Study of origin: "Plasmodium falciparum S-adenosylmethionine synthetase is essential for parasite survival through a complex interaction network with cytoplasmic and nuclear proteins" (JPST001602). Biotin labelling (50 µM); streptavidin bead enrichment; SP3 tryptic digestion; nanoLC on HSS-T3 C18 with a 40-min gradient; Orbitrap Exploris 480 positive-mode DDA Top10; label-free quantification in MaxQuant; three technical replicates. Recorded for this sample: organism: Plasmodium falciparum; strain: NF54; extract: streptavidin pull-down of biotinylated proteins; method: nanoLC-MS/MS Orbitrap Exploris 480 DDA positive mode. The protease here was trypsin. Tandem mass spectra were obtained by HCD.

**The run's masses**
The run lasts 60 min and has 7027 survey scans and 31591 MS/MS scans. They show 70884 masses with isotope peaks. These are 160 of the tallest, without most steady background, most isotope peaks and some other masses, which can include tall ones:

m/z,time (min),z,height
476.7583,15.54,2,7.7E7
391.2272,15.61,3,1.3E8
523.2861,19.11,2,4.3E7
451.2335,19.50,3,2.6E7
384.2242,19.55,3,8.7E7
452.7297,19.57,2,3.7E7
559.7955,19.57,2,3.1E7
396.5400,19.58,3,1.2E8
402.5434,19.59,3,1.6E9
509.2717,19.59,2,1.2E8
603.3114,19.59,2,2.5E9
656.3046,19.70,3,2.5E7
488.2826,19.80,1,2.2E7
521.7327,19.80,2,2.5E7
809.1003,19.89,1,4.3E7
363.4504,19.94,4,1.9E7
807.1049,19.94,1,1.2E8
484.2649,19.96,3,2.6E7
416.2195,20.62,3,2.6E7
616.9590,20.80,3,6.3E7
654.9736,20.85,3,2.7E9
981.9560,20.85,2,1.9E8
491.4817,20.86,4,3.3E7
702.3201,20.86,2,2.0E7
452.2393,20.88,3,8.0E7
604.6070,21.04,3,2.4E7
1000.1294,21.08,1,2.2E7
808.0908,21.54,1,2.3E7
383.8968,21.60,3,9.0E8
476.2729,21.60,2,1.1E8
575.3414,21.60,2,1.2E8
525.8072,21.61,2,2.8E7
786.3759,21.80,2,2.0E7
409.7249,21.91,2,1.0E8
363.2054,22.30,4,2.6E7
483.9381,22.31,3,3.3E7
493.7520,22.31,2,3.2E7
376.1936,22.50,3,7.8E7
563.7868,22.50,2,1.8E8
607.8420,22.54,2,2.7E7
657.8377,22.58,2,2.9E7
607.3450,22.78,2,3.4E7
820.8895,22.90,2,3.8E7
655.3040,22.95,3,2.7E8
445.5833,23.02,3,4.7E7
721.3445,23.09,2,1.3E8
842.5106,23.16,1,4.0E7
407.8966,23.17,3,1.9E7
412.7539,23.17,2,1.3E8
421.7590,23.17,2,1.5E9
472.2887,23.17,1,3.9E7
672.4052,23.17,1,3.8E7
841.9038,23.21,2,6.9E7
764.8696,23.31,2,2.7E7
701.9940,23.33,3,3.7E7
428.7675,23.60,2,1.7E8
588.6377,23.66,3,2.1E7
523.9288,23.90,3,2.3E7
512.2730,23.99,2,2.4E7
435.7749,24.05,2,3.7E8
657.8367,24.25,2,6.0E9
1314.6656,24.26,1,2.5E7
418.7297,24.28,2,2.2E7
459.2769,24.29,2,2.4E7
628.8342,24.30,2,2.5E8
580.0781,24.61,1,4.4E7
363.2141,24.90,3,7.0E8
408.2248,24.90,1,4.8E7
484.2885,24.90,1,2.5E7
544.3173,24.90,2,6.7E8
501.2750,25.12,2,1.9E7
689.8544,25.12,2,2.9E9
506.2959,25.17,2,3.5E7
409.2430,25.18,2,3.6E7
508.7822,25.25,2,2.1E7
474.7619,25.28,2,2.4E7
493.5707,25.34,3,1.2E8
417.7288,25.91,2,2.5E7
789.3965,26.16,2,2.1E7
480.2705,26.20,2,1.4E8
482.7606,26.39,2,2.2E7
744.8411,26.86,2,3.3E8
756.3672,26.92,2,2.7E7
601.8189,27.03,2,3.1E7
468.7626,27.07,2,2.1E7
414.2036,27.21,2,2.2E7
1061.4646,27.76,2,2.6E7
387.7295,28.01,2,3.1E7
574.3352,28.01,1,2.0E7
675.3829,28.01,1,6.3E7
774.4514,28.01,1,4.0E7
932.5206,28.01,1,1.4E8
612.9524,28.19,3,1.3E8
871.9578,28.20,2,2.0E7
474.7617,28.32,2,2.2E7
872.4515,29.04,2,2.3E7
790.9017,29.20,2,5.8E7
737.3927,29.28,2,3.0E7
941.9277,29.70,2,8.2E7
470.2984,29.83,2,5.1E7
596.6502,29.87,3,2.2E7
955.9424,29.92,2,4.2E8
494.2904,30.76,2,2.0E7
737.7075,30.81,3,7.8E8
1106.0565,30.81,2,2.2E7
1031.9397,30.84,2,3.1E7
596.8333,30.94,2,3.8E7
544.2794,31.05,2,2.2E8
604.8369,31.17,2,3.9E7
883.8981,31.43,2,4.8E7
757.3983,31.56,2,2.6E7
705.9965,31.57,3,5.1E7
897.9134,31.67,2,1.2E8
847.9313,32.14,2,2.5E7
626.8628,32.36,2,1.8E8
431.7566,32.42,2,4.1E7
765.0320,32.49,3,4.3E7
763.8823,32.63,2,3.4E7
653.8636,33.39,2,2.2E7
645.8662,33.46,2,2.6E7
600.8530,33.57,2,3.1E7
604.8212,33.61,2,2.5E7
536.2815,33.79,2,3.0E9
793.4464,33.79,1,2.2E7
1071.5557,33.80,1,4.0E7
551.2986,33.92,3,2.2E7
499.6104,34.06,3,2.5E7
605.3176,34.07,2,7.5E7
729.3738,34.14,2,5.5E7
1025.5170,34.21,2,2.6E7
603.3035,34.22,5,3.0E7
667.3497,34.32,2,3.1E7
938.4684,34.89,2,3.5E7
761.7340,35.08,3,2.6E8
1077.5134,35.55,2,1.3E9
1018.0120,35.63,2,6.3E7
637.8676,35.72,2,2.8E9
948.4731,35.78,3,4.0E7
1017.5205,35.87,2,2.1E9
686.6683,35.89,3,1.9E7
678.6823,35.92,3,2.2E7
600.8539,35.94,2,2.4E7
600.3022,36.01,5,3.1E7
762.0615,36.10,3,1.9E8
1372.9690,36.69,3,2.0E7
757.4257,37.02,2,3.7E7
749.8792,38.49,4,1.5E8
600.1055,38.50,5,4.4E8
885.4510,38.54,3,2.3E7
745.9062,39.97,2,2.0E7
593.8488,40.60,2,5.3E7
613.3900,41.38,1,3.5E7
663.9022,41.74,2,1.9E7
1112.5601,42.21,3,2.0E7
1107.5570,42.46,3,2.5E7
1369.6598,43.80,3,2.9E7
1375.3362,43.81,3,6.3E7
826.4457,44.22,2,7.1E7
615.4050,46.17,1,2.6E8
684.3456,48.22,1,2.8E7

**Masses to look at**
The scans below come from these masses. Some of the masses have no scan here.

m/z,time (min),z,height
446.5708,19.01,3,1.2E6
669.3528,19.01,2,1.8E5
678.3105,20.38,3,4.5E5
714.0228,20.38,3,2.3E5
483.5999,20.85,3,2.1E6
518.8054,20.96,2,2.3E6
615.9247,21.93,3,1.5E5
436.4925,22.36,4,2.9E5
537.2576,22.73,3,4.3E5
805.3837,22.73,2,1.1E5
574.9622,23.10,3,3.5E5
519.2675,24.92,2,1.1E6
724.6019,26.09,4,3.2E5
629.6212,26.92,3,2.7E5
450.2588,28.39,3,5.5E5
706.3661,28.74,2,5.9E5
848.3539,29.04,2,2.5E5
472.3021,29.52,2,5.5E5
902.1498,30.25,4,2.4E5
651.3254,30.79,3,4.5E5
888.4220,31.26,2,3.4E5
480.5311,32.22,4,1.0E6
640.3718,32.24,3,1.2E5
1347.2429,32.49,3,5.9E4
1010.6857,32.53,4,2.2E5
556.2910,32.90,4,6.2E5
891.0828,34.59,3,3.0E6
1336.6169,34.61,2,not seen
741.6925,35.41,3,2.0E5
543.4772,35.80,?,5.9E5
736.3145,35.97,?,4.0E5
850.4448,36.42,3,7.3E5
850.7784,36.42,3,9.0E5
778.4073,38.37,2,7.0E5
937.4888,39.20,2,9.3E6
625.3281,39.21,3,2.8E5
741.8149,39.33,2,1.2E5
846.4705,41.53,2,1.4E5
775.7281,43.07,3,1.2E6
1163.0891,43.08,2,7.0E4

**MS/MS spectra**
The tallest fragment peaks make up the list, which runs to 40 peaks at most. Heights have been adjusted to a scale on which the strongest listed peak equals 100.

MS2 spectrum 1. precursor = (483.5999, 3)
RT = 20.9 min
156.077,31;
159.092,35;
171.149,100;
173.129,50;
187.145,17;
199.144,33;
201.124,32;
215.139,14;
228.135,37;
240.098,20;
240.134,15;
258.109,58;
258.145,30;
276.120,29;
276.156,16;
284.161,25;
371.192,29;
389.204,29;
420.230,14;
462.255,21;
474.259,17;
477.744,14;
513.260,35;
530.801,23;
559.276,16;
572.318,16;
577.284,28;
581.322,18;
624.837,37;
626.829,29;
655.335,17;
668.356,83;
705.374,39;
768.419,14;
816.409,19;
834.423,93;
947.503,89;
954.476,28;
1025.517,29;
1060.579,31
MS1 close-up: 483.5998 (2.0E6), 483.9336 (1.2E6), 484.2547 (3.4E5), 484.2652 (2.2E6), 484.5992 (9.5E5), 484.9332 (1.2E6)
Interpreted peaks: 276.156 y2 +EK, 462.255 y4 +SV, 577.284 y5 +D, 705.374 y6 +K, 834.423 y7 +E, 947.503 y8 +I, 474.259 y8^2+, 1060.579 y9 +L, 530.801 y9^2+, 581.322 y10^2+ +T, 624.837 y11^2+ +S, 668.356 y12^2+ +S, 201.124 b2 +IS, 389.204 b4 +ST, 258.145 y2-H2O, 559.276 y5-H2O, 816.409 y7-H2O, 572.318 y10-H2O^2+, 371.192 b4-H2O, 173.129 a2, 187.145 internal TL-CO, 215.139 internal TL, 258.109 internal SST-H2O, 276.120 internal SST
Shortlist:
1. ISSTLIEKDSVEK, probability 99%

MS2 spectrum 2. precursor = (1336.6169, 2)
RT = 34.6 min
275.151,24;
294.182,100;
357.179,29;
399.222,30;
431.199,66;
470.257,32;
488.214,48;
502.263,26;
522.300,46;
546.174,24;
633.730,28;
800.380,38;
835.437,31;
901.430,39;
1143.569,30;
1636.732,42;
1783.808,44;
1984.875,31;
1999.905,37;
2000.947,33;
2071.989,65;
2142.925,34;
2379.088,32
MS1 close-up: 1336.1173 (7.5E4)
Interpreted peaks: 294.182 y2 +FK, 522.300 y4 +LD, 800.380 y6 +YD, 901.430 y7 +T, 1143.569 y9 +NK, 1636.732 y13, 1783.808 y14 +F, 1999.905 y16 +SE, 431.199 b4, 357.179 internal DVAA
Shortlist:
1. IAMDVAASEFYNSENKTYDLDFK picked at isotope +1, probability 90%

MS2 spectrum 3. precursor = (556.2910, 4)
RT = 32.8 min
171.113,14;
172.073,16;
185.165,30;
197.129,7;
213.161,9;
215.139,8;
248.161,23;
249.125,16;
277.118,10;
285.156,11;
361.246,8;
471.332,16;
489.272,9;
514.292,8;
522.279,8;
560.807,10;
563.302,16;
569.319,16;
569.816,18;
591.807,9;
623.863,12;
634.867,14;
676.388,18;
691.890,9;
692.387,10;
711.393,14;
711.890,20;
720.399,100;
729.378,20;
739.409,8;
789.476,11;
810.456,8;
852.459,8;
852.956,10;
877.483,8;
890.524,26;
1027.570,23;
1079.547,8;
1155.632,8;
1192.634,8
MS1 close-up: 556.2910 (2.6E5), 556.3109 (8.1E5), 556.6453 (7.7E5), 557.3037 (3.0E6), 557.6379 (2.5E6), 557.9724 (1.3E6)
Interpreted peaks: 471.332 y4, 623.863 y10^2+, 852.459 y14^2+, 277.118 b2 +FE, 249.125 a2, 852.956 y14^2+ isotope
Shortlist:
1. FEELNDDLFRETLEPVKK, probability 60%
Apparently also in the isolation window: GGIGNIQHTLISDITK (3+), giving 248.161 y2, 285.156 b4, 361.246 y3, 563.302 y5, 676.388 y6, 789.476 y7, 890.524 y8, 1155.632 y10

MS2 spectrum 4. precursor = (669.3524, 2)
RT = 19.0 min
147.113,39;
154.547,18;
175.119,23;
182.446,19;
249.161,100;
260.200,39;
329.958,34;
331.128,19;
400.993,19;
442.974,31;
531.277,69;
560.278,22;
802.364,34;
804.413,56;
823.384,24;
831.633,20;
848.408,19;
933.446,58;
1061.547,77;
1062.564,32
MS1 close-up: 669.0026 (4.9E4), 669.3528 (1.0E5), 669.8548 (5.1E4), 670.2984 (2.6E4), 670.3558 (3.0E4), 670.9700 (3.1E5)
Interpreted peaks: 147.113 y1 +K, 260.200 y2 +I, 804.413 y7, 933.446 y8 +E, 1061.547 y9 +K, 531.277 y9^2+, 249.161 a2
Shortlist:
1. YIKESVENDIK, probability 90%

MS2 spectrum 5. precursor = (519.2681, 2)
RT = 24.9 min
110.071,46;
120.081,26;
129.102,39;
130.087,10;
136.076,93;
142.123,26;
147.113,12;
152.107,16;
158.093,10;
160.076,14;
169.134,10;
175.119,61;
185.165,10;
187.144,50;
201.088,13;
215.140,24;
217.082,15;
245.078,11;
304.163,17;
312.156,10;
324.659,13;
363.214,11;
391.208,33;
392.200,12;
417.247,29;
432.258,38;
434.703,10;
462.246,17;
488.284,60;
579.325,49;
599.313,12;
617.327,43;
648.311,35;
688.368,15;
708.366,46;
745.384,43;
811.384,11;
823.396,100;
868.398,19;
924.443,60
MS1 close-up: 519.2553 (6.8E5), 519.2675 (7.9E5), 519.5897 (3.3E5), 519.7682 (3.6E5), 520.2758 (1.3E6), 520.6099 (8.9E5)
Interpreted peaks: 175.119 y1 +R, 432.258 y4 +GIS, 579.325 y5 +F, 708.366 y6 +E, 823.396 y7 +D, 924.443 y8 +T, 215.140 b2 +LT, 158.093 y1-NH3, 312.156 b3-H2O, 187.144 a2, 217.082 internal TD, 245.078 internal DE, 120.081 immonium F
Shortlist:
1. LTDEFGISR, probability 99%

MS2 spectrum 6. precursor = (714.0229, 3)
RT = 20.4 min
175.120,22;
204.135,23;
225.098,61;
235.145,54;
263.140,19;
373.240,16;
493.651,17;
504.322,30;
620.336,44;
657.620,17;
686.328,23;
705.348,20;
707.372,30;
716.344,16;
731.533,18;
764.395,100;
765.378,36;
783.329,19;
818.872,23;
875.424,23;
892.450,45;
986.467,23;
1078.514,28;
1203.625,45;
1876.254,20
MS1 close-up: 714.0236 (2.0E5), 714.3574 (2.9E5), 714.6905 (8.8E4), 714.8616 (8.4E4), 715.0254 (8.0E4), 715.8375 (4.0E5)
Interpreted peaks: 175.120 y1 +R, 620.336 y6, 707.372 y7 +S, 764.395 y8 +G, 892.450 y9 +Q, 1078.514 y11 +GE, 818.872 y17^2+, 875.424 y18^2+ +L, 263.140 b2 +YV, 504.322 b4 +KL, 235.145 a2
Shortlist:
1. YVKLPSN(+0.98)GTTGEQGSSTGTVR, probability 90%

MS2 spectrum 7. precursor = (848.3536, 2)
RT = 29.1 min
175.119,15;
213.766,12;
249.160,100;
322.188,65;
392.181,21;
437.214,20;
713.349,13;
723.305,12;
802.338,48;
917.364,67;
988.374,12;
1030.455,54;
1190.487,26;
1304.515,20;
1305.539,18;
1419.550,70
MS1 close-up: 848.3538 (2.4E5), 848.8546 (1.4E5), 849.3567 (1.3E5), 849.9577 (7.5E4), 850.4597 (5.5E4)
Interpreted peaks: 175.119 y1 +R, 322.188 y2 +F, 437.214 y3 +D, 802.338 y6 +SYD, 917.364 y7 +D, 1030.455 y8 +L, 1190.487 y9 +C(+57.02), 1304.515 y10 +N, 1419.550 y11 +D, 392.181 b3 +YID, 249.160 a2
Shortlist:
1. YIDNC(+57.02)LDSYDDFR, probability 99%

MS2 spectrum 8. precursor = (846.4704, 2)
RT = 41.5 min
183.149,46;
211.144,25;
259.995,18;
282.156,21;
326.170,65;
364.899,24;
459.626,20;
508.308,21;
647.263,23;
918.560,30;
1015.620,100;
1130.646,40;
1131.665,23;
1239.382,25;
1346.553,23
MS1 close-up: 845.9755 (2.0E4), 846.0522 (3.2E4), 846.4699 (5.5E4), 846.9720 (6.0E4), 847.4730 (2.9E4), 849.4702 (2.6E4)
Interpreted peaks: 918.560 y8, 1015.620 y9 +P, 508.308 y9^2+, 1130.646 y10 +D, 326.170 internal PID
Shortlist:
1. STYPIDPPLITFVTK, probability 60%

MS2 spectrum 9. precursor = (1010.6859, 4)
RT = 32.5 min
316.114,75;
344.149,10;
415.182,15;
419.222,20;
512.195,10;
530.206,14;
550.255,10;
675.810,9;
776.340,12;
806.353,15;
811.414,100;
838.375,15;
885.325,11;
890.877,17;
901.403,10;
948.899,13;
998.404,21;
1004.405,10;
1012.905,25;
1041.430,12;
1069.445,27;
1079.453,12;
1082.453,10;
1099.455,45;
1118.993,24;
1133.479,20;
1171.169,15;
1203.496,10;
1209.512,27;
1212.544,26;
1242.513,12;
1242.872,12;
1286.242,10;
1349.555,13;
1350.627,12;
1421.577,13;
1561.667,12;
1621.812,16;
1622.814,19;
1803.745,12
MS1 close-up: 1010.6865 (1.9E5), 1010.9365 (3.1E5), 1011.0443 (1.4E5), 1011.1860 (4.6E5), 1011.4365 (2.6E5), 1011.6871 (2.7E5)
Interpreted peaks: 419.222 y4, 550.255 y5 +M, 838.375 y9, 998.404 y10 +C(+57.02), 1099.455 y11 +T, 1212.544 y12 +I, 776.340 y15^2+ +MAH, 890.877 y17^2+ +ND, 1012.905 y19^2+ +ED, 1069.445 y20^2+ +I, 1118.993 y21^2+ +V, 316.114 b3 +DAE, 415.182 b4 +V, 530.206 b5 +D, 806.353 b7 +LY, 1803.745 b16, 1004.405 y19-NH3^2+, 512.195 b5-H2O
Shortlist:
1. DAEVDLYISGHDNNMEVIEDNDMAHITC(+57.02)GSGSMSQGK, probability 90%

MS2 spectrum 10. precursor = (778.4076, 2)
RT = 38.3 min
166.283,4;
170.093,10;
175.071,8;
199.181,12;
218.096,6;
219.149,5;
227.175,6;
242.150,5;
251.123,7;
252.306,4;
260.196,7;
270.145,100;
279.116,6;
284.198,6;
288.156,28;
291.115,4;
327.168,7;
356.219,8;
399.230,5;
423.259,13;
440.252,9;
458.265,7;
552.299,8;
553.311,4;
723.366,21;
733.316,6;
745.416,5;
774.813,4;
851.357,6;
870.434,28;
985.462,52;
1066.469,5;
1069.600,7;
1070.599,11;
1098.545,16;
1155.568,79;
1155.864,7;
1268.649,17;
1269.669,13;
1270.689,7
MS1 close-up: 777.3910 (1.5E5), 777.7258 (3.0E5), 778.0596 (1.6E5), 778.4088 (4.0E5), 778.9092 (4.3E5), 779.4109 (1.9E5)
Interpreted peaks: 260.196 y2 +IK, 423.259 y3 +Y, 552.299 y4 +E, 723.366 y6 +GN, 870.434 y7 +F, 985.462 y8 +D, 1098.545 y9 +I, 1155.568 y10 +G, 1268.649 y11 +L, 175.071 b2 +SS, 288.156 b3 +L, 458.265 b5 +LG, 270.145 b3-H2O, 440.252 b5-H2O, 199.181 internal LL-CO, 227.175 internal LL, 284.198 internal LLG
Shortlist:
1. SSLLGIDFGNEYIK, probability 99%

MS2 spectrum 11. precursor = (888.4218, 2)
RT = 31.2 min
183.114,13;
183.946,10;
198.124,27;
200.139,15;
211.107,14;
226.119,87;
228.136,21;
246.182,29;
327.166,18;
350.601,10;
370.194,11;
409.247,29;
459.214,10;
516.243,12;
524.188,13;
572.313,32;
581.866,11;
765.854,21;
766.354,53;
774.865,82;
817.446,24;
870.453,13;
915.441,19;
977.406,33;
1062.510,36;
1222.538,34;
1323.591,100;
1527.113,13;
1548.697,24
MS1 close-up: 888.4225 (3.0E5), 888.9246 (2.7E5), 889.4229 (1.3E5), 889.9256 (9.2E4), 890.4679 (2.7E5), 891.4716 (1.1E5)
Interpreted peaks: 246.182 y2 +VK, 409.247 y3 +Y, 572.313 y4 +Y, 915.441 y7 +DEV, 1062.510 y8 +F, 1222.538 y9 +C(+57.02), 1323.591 y10 +T, 1548.697 y12 +PQ, 774.865 y12^2+, 228.136 b2 +LN, 765.854 y12-H2O^2+, 766.354 y12-NH3^2+, 211.107 b2-NH3, 200.139 a2, 198.124 internal PQ-CO, 226.119 internal PQ, 327.166 internal PQT
Shortlist:
1. LNPQTC(+57.02)FDEVYYVK, probability 99%

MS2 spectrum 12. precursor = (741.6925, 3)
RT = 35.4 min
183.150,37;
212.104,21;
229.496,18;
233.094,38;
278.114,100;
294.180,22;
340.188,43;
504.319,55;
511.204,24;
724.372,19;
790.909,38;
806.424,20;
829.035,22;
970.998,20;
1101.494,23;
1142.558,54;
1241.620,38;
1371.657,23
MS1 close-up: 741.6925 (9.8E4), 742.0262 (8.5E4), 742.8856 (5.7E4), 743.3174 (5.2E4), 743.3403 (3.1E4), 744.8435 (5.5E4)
Interpreted peaks: 294.180 y2 +FK, 504.319 y4 +PL, 1142.558 y10, 1241.620 y11 +V, 790.909 y14^2+ +PIE, 278.114 b2 +YN, 340.188 internal PIE
Shortlist:
1. YNMFSPIEVNGDNTHPLFK, probability 90%

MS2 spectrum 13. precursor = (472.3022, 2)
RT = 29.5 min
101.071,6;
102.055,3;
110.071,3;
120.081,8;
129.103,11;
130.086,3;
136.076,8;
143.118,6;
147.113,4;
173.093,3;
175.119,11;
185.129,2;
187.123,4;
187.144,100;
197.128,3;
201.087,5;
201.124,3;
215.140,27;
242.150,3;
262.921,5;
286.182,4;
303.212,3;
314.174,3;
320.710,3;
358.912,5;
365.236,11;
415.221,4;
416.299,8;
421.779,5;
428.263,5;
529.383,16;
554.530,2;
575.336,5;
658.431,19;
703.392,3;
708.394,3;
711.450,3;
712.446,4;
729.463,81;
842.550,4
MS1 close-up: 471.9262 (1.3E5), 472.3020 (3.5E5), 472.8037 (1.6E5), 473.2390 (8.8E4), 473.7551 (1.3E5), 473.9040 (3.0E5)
Interpreted peaks: 175.119 y1 +R, 303.212 y2 +K, 416.299 y3 +I, 529.383 y4 +I, 658.431 y5 +E, 729.463 y6 +A, 365.236 y6^2+, 842.550 y7 +L, 421.779 y7^2+, 215.140 b2 +TL, 415.221 b4 +AE, 320.710 y5-H2O^2+, 711.450 y6-H2O, 712.446 y6-NH3, 197.128 b2-H2O, 187.144 a2, 173.093 internal AE-CO, 185.129 internal LA, 201.087 internal AE, 314.174 internal LAE, 102.055 immonium E
Shortlist:
1. TLAEIIKR, probability 99%

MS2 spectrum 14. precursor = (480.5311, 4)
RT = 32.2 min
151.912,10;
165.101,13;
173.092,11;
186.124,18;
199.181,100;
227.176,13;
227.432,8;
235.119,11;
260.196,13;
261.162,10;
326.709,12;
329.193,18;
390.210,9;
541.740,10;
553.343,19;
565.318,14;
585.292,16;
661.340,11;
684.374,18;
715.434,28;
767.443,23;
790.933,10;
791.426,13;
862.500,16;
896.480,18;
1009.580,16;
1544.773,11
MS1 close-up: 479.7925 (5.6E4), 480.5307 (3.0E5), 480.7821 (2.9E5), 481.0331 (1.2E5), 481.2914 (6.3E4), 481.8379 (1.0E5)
Interpreted peaks: 260.196 y2 +LK, 553.343 y5 +HGV, 326.709 y6^2+ +V, 767.443 y7 +D, 896.480 y8 +E, 1009.580 y9 +L, 227.176 b2 +II, 199.181 a2
Shortlist:
1. IIIDNKNVLEDVHGVLK, probability 90%

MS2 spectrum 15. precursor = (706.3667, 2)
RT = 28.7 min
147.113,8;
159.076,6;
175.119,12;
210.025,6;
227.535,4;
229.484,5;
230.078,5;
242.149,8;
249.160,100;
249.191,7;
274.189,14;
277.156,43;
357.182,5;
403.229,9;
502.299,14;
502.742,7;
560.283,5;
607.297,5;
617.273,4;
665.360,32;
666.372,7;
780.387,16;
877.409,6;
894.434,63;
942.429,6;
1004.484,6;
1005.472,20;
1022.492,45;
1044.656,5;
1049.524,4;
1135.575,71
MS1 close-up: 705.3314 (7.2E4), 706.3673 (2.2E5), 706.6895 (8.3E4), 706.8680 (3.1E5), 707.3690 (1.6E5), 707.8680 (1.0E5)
Interpreted peaks: 175.119 y1 +R, 274.189 y2 +V, 403.229 y3 +E, 502.299 y4 +V, 665.360 y5 +Y, 780.387 y6 +D, 894.434 y7 +N, 1022.492 y8 +Q, 1135.575 y9 +L, 277.156 b2 +YI, 877.409 y7-NH3, 1004.484 y8-H2O, 1005.472 y8-NH3, 502.742 y8-H2O^2+, 249.160 a2, 230.078 internal ND, 242.149 internal LQ
Shortlist:
1. YILQNDYVEVR, probability 99%

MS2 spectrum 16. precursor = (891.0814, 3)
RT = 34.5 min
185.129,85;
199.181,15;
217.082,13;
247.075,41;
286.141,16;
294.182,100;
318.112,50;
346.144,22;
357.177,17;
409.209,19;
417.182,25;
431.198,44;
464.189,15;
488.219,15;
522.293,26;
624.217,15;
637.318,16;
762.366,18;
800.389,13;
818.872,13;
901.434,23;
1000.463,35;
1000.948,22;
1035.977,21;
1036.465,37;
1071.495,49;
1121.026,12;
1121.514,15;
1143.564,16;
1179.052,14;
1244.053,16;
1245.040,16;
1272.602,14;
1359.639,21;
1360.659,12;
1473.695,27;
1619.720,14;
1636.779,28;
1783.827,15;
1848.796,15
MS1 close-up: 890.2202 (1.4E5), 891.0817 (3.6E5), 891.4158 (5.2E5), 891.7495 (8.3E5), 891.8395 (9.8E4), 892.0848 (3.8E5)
Interpreted peaks: 294.182 y2 +FK, 409.209 y3 +D, 522.293 y4 +L, 637.318 y5 +D, 800.389 y6 +Y, 901.434 y7 +T, 1143.564 y9 +NK, 1272.602 y10 +E, 1359.639 y11 +S, 1473.695 y12 +N, 1636.779 y13 +Y, 818.872 y13^2+, 1783.827 y14 +F, 1000.463 y16^2+ +SE, 1035.977 y17^2+ +A, 1071.495 y18^2+ +A, 1121.026 y19^2+ +V, 1244.053 y21^2+ +MD, 185.129 b2 +IA, 431.198 b4 +MD, 1619.720 y13-NH3, 217.082 internal SE, 247.075 internal MD, 286.141 internal DVA, 318.112 internal AMD, 346.144 internal MDV, 357.177 internal DVAA, 417.182 internal AMDV
Shortlist:
1. IAMDVAASEFYNSENKTYDLDFK, probability 99%

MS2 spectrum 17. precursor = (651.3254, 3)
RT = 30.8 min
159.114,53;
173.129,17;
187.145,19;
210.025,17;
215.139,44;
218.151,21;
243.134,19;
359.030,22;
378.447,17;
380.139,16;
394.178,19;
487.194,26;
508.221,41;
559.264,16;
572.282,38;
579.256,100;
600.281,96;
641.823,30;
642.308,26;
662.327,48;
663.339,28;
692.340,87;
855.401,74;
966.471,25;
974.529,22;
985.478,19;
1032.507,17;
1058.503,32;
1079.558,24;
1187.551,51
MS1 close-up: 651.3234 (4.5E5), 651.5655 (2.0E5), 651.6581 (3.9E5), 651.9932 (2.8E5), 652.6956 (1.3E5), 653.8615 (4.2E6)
Interpreted peaks: 394.178 y3 +C(+57.02)SK, 508.221 y4 +N, 579.256 y5 +A, 692.340 y6 +I, 855.401 y7 +Y, 487.194 b4, 600.281 b5 +I, 966.471 b9-H2O, 1079.558 b10-H2O, 572.282 a5
Shortlist:
1. GYEHIPISSLYIANC(+57.02)SK, probability 90%

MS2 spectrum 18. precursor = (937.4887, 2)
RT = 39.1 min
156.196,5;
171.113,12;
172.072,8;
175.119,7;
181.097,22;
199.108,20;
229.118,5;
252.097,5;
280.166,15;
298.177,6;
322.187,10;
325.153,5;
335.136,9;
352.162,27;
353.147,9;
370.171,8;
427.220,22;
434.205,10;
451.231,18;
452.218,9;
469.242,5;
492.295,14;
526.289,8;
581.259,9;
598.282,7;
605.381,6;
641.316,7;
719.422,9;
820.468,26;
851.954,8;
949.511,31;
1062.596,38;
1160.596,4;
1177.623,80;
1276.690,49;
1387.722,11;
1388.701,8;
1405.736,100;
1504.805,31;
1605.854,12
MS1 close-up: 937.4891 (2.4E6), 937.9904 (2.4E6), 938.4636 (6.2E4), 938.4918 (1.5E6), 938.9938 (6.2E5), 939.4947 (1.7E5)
Interpreted peaks: 175.119 y1 +R, 322.187 y2 +F, 492.295 y4 +GI, 605.381 y5 +L, 719.422 y6 +N, 820.468 y7 +T, 949.511 y8 +E, 1062.596 y9 +L, 1177.623 y10 +D, 1276.690 y11 +V, 1405.736 y12 +E, 1504.805 y13 +V, 1605.854 y14 +T, 851.954 y15^2+ +P, 172.072 b2 +GN, 370.171 b4 +PT, 469.242 b5 +V, 598.282 b6 +E, 1160.596 y10-NH3, 1387.722 y12-H2O, 1388.701 y12-NH3, 252.097 b3-NH3, 352.162 b4-H2O, 353.147 b4-NH3, 451.231 b5-H2O, 452.218 b5-NH3, 581.259 b6-NH3, 171.113 internal LG, 181.097 internal PT-H2O, 199.108 internal PT, 229.118 internal VE, 280.166 internal PTV-H2O, 298.177 internal PTV, 427.220 internal PTVE, 526.289 internal PTVEV, 641.316 internal PTVEVD
Shortlist:
1. GNPTVEVDLETNLGIFR, probability 99%

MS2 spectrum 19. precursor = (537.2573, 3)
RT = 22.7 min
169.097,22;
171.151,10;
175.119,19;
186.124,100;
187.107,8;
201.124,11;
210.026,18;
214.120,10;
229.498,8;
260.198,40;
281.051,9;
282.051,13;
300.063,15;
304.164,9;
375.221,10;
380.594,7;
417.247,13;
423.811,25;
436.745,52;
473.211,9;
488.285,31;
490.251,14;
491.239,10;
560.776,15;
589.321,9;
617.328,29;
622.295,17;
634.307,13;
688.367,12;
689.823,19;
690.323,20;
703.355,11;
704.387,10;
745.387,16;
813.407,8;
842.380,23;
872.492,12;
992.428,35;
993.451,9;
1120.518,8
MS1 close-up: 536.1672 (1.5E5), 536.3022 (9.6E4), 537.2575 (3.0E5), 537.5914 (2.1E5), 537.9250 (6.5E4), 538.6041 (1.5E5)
Interpreted peaks: 260.198 y2 +LK, 375.221 y3 +D, 490.251 y4 +D, 589.321 y5 +V, 703.355 y6 +N, 992.428 y8 +C(+57.02)E, 560.776 y9^2+ +K, 634.307 y10^2+ +F, 214.120 b2 +NV, 1120.518 b9, 689.823 y11-H2O^2+, 690.323 y11-NH3^2+, 473.211 b4-NH3, 186.124 a2
Shortlist:
1. NVEFKC(+57.02)ENVDDLK, probability 99%

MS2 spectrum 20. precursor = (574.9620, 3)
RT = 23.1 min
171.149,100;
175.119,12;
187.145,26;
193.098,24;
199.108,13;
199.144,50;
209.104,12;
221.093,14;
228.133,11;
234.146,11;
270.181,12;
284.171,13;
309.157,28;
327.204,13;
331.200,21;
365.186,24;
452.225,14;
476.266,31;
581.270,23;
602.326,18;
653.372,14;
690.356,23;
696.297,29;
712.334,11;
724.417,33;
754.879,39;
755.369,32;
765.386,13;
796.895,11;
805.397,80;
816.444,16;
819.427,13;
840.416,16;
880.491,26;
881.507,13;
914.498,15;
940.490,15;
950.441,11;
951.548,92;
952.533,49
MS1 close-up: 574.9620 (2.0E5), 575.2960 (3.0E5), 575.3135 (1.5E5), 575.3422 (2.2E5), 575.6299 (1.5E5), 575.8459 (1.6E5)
Interpreted peaks: 175.119 y1 +R, 452.225 y3 +YN, 581.270 y4 +E, 696.297 y5 +D, 690.356 y11^2+, 754.879 y12^2+ +E, 805.397 y13^2+ +T, 914.498 b8, 796.895 y13-NH3^2+, 187.145 a2
Shortlist:
1. ITELRTEAIDEYNR, probability 99%
Apparently also in the isolation window: VVAGVANALAHK (2+), giving 199.144 b2, 270.181 b3, 284.171 y2, 327.204 b4, 653.372 y6, 724.417 y7

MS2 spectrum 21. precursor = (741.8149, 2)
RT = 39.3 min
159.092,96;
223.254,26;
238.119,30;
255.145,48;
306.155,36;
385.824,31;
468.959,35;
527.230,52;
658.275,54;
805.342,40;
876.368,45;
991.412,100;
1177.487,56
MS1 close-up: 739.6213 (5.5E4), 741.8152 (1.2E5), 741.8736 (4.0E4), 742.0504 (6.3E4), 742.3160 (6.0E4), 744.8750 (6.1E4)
Interpreted peaks: 527.230 y4, 658.275 y5 +M, 805.342 y6 +F, 876.368 y7 +A, 991.412 y8 +D, 1177.487 y9 +W, 159.092 immonium W
Shortlist:
1. SAFWDAFMC(+57.02)GYK, probability 99%

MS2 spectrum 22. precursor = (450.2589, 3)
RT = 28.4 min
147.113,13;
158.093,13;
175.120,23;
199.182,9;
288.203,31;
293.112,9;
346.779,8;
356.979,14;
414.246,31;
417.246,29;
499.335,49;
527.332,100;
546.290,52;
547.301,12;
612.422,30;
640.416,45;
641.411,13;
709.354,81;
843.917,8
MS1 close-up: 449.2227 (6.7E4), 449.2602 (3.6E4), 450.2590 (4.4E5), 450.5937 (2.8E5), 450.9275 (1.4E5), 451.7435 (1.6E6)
Interpreted peaks: 175.120 y1 +R, 288.203 y2 +I, 417.246 y3 +E, 546.290 y4 +E, 709.354 y5 +Y, 414.246 b4, 527.332 b5 +L, 640.416 b6 +I, 158.093 y1-NH3, 499.335 a5, 612.422 a6, 293.112 internal YE
Shortlist:
1. RISGLIYEEIR, probability 99%

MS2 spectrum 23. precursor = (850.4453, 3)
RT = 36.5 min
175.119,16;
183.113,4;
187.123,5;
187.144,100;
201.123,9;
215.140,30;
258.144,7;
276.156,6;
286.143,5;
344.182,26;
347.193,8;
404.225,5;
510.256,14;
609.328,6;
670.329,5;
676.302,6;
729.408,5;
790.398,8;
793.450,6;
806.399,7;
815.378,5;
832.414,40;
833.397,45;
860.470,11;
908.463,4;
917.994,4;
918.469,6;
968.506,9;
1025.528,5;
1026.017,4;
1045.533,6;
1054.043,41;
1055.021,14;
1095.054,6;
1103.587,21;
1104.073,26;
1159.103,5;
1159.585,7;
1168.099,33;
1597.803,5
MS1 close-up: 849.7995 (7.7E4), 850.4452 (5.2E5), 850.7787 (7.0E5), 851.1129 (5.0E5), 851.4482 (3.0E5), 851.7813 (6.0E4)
Interpreted peaks: 276.156 y2 +EK, 347.193 y3 +A, 510.256 y4 +Y, 609.328 y5 +V, 793.450 y7 +AL, 908.463 y8 +D, 860.470 y16^2+, 917.994 y17^2+ +D, 968.506 y18^2+ +T, 1025.528 y19^2+ +N, 1054.043 y20^2+ +G, 1103.587 y21^2+ +V, 1168.099 y22^2+ +E, 215.140 b2 +TI, 344.182 b3 +E, 258.144 y2-H2O, 1045.533 y20-NH3^2+, 1095.054 y21-NH3^2+, 1159.103 y22-H2O^2+, 1159.585 y22-NH3^2+, 670.329 b13-NH3^2+, 187.144 a2, 286.143 internal EVG
Shortlist:
1. TIEVGNTDAEGRLTLADALVYAEK, probability 99%

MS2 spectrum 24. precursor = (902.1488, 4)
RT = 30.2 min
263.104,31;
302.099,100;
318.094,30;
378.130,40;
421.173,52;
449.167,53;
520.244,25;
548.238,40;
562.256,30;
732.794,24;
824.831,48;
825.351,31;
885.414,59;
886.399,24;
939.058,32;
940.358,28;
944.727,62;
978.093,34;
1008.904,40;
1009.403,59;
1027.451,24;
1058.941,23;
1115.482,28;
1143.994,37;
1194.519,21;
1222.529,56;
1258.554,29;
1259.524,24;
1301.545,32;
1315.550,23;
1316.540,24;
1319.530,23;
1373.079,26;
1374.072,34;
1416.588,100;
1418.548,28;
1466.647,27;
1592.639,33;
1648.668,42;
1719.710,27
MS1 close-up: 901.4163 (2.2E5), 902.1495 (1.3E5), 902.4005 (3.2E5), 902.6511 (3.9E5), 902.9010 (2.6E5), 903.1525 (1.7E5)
Interpreted peaks: 885.414 y6, 1115.482 y8 +DD, 1301.545 y10 +GE, 732.794 y11^2+ +Y, 1648.668 y13 +PS, 824.831 y13^2+, 1719.710 y14 +A, 940.358 y15^2+ +C(+57.02), 1008.904 y16^2+ +H, 1222.529 y21^2+, 1315.550 y23^2+ +DA, 1373.079 y24^2+ +D, 1416.588 y25^2+ +S, 944.727 y25^3+, 302.099 internal ADD, 318.094 internal SDD, 378.130 internal DDF, 449.167 internal ADDF, 1009.403 y16^2+ isotope
Shortlist:
1. IIADDFVSDDAGTGIVHC(+57.02)APSYGEDDYRVC(+57.02)C(+57.02)K, probability 90%

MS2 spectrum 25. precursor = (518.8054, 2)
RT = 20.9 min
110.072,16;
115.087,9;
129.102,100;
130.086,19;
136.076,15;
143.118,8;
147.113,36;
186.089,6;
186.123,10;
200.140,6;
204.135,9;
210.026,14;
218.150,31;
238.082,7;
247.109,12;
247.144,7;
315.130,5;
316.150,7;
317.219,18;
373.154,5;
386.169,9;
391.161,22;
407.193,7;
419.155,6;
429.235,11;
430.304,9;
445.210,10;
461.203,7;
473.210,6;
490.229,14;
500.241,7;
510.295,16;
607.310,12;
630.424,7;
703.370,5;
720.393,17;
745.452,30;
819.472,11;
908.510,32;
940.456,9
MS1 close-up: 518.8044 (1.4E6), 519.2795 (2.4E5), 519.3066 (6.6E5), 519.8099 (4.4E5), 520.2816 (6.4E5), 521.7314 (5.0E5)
Interpreted peaks: 147.113 y1 +K, 218.150 y2 +A, 317.219 y3 +V, 430.304 y4 +I, 630.424 y6 +SI, 745.452 y7 +D, 908.510 y8 +Y, 407.193 b3 +KYD, 607.310 b5 +SI, 720.393 b6 +I, 819.472 b7 +V, 129.102 y1-H2O, 130.086 y1-NH3, 200.140 y2-H2O, 703.370 b6-NH3, 510.295 p-NH3^2+, 316.150 internal DSI, 429.235 internal DSII, 136.076 immonium Y
Shortlist:
1. KYDSIIVAK, probability 99%

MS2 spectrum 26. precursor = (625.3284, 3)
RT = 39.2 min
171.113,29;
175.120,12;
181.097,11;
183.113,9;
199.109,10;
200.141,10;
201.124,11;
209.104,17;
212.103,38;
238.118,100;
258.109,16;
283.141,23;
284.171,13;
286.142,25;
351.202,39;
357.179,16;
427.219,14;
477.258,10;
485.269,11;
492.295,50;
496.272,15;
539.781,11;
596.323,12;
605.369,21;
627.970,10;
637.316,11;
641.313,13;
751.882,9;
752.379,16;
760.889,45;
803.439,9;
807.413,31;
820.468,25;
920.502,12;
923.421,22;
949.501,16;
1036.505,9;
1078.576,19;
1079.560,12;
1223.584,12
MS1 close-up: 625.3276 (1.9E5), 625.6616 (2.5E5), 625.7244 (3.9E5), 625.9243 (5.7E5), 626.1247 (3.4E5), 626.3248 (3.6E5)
Same neutral mass as scan 18, in a different charge state and at about the same time. Shared peaks include scan 18's y1, y4, y5, y7 and y8.
Interpreted peaks: 175.120 y1 +R, 492.295 y4 +GIF, 605.369 y5 +L, 820.468 y7 +TN, 949.501 y8 +E, 803.439 y14^2+, 1036.505 b10-H2O
Shortlist:
1. GNPTVEVDLETNLGIFR, probability 90%

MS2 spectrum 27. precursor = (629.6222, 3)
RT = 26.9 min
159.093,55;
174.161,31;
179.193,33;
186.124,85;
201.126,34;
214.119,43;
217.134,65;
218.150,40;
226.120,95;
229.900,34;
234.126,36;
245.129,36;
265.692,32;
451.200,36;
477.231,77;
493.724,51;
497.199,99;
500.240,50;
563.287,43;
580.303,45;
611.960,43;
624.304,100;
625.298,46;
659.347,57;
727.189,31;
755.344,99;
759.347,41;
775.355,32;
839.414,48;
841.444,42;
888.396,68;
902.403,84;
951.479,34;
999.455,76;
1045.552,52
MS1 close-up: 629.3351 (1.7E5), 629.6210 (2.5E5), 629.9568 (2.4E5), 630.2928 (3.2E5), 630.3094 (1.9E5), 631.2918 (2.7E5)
Interpreted peaks: 477.231 y4, 624.304 y5 +F, 755.344 y6 +M, 902.403 y7 +F, 999.455 y8 +P, 500.240 y8^2+, 759.347 b7, 888.396 b8 +E
Shortlist:
1. IGKESDEEPFMFSENK, probability 90%

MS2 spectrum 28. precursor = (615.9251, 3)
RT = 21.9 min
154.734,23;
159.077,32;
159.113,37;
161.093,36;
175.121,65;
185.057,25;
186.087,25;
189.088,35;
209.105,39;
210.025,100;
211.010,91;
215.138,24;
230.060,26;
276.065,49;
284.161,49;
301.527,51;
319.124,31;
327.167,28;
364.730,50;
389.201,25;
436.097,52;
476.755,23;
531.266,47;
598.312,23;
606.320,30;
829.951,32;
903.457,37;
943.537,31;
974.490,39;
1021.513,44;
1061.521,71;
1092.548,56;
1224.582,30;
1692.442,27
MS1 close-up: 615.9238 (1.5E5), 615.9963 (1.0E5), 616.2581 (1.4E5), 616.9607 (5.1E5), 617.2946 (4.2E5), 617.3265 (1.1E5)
Interpreted peaks: 175.121 y1 +R, 903.457 y7, 974.490 y8 +A, 1061.521 y9 +S, 531.266 y9^2+, 1224.582 y10 +Y, 276.065 b2 +C(+57.02)D, 436.097 b3 +C(+57.02)
Shortlist:
1. C(+57.02)DC(+57.02)WYSANDEEKIR, probability 99%

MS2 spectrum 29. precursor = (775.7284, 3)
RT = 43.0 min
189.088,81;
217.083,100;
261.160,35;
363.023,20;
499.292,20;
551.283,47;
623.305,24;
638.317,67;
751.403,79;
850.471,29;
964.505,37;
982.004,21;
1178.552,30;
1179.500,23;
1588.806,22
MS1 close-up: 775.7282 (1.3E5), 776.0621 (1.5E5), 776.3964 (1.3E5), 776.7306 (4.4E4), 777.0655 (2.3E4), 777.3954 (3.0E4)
Interpreted peaks: 551.283 y5, 638.317 y6 +S, 751.403 y7 +L, 850.471 y8 +V, 964.505 y9 +N, 217.083 b2 +SE, 189.088 a2
Shortlist:
1. SEFDNVELKDLANVLSFGEAK, probability 90%

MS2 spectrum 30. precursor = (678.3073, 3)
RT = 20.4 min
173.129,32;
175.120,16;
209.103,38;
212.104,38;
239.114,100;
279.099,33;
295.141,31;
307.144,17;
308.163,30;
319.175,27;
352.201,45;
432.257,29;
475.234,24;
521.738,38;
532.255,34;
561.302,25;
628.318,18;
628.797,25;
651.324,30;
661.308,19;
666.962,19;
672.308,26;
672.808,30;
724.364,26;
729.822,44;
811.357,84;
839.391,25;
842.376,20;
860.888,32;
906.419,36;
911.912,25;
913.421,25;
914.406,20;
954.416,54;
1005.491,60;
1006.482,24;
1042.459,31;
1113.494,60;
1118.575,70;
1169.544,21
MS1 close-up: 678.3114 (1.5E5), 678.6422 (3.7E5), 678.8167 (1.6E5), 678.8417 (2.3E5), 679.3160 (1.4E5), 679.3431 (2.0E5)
Interpreted peaks: 175.120 y1 +R, 319.175 y3 +SG, 432.257 y4 +I, 561.302 y5 +E, 724.364 y6 +Y, 839.391 y7 +D, 954.416 y8 +D, 1169.544 y10 +SK, 628.797 y11^2+ +S, 672.308 y12^2+ +S, 729.822 y13^2+ +D, 811.357 y14^2+ +Y, 860.888 y15^2+ +V, 212.104 b2 +NP, 295.141 b3-H2O, 672.808 y12^2+ isotope
Shortlist:
1. NPTVYDSSSKDDYEISGR, probability 99%
Apparently also in the isolation window: THIVC(+57.02)TLGPAC(+57.02)K (2+), giving 239.114 b2, 307.144 y2, 352.201 b3, 475.234 y4, 532.255 y5, 906.419 y8, 1005.491 y9, 1118.575 y10

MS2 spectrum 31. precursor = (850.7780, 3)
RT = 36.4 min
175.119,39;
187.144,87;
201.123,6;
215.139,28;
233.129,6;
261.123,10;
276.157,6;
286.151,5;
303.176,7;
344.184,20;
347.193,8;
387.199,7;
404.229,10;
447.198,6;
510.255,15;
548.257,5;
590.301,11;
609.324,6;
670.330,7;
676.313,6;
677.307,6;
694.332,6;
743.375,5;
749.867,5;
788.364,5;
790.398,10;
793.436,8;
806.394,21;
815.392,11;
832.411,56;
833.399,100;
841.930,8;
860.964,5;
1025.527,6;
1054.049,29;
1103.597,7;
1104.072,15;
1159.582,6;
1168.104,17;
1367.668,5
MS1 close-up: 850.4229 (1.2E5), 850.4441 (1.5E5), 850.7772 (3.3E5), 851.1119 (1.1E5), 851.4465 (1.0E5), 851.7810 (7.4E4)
Interpreted peaks: 276.157 y2 +EK, 347.193 y3 +A, 510.255 y4 +Y, 609.324 y5 +V, 793.436 y7 +AL, 1025.527 y19^2+, 1054.049 y20^2+ +G, 1168.104 y22^2+ +EV, 215.139 b2 +TI, 344.184 b3 +E, 1159.582 y22-NH3^2+, 670.330 b13-NH3^2+, 187.144 a2
Shortlist:
1. TIEVGNTDAEGRLTLADALVYAEK picked at isotope +1, probability 90%

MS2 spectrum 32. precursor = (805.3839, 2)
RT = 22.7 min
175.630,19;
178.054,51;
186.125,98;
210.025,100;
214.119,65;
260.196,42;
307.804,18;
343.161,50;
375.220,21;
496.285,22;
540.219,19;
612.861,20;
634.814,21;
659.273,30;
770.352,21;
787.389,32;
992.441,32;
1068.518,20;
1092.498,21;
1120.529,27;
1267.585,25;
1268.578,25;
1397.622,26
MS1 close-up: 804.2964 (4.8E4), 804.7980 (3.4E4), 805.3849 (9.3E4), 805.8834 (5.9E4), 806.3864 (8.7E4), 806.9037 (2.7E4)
The same neutral mass as scan 19, in a different charge state and at about the same time. Recurring here: that scan's b2, b9, y2, y3 and y8.
Interpreted peaks: 260.196 y2 +LK, 375.220 y3 +D, 992.441 y8, 1267.585 y10 +FK, 214.119 b2 +NV, 343.161 b3 +E, 1120.529 b9, 186.125 a2, 1268.578 y10 isotope
Shortlist:
1. NVEFKC(+57.02)ENVDDLK, probability 99%

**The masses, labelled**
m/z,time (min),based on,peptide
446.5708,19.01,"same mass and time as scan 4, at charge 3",YIKESVENDIK
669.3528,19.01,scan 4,YIKESVENDIK
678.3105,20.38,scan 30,NPTVYDSSSKDDYEISGR
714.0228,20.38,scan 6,YVKLPSN(+0.98)GTTGEQGSSTGTVR
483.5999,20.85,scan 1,ISSTLIEKDSVEK
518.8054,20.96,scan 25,KYDSIIVAK
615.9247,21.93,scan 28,C(+57.02)DC(+57.02)WYSANDEEKIR
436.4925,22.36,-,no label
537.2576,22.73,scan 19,NVEFKC(+57.02)ENVDDLK
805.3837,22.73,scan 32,NVEFKC(+57.02)ENVDDLK
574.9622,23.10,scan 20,ITELRTEAIDEYNR
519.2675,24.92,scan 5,LTDEFGISR
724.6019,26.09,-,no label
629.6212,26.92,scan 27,IGKESDEEPFMFSENK
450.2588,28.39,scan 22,RISGLIYEEIR
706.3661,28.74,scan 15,YILQNDYVEVR
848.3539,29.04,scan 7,YIDNC(+57.02)LDSYDDFR
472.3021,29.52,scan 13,TLAEIIKR
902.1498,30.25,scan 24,IIADDFVSDDAGTGIVHC(+57.02)APSYGEDDYRVC(+57.02)C(+57.02)K
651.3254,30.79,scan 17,GYEHIPISSLYIANC(+57.02)SK
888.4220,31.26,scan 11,LNPQTC(+57.02)FDEVYYVK
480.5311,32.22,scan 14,IIIDNKNVLEDVHGVLK
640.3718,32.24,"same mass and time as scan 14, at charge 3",IIIDNKNVLEDVHGVLK
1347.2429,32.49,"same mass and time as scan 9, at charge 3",DAEVDLYISGHDNNMEVIEDNDMAHITC(+57.02)GSGSMSQGK
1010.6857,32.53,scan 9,DAEVDLYISGHDNNMEVIEDNDMAHITC(+57.02)GSGSMSQGK
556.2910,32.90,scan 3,FEELNDDLFRETLEPVKK (uncertain)
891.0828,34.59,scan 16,IAMDVAASEFYNSENKTYDLDFK
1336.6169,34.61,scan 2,IAMDVAASEFYNSENKTYDLDFK picked at isotope +1
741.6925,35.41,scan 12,YNMFSPIEVNGDNTHPLFK
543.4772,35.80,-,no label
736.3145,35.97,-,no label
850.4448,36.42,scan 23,TIEVGNTDAEGRLTLADALVYAEK
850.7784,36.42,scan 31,TIEVGNTDAEGRLTLADALVYAEK picked at isotope +1
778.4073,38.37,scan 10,SSLLGIDFGNEYIK
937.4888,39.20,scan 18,GNPTVEVDLETNLGIFR
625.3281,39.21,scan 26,GNPTVEVDLETNLGIFR
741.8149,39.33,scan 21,SAFWDAFMC(+57.02)GYK
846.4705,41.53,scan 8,STYPIDPPLITFVTK (uncertain)
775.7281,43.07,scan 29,SEFDNVELKDLANVLSFGEAK
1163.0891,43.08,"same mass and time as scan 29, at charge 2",SEFDNVELKDLANVLSFGEAK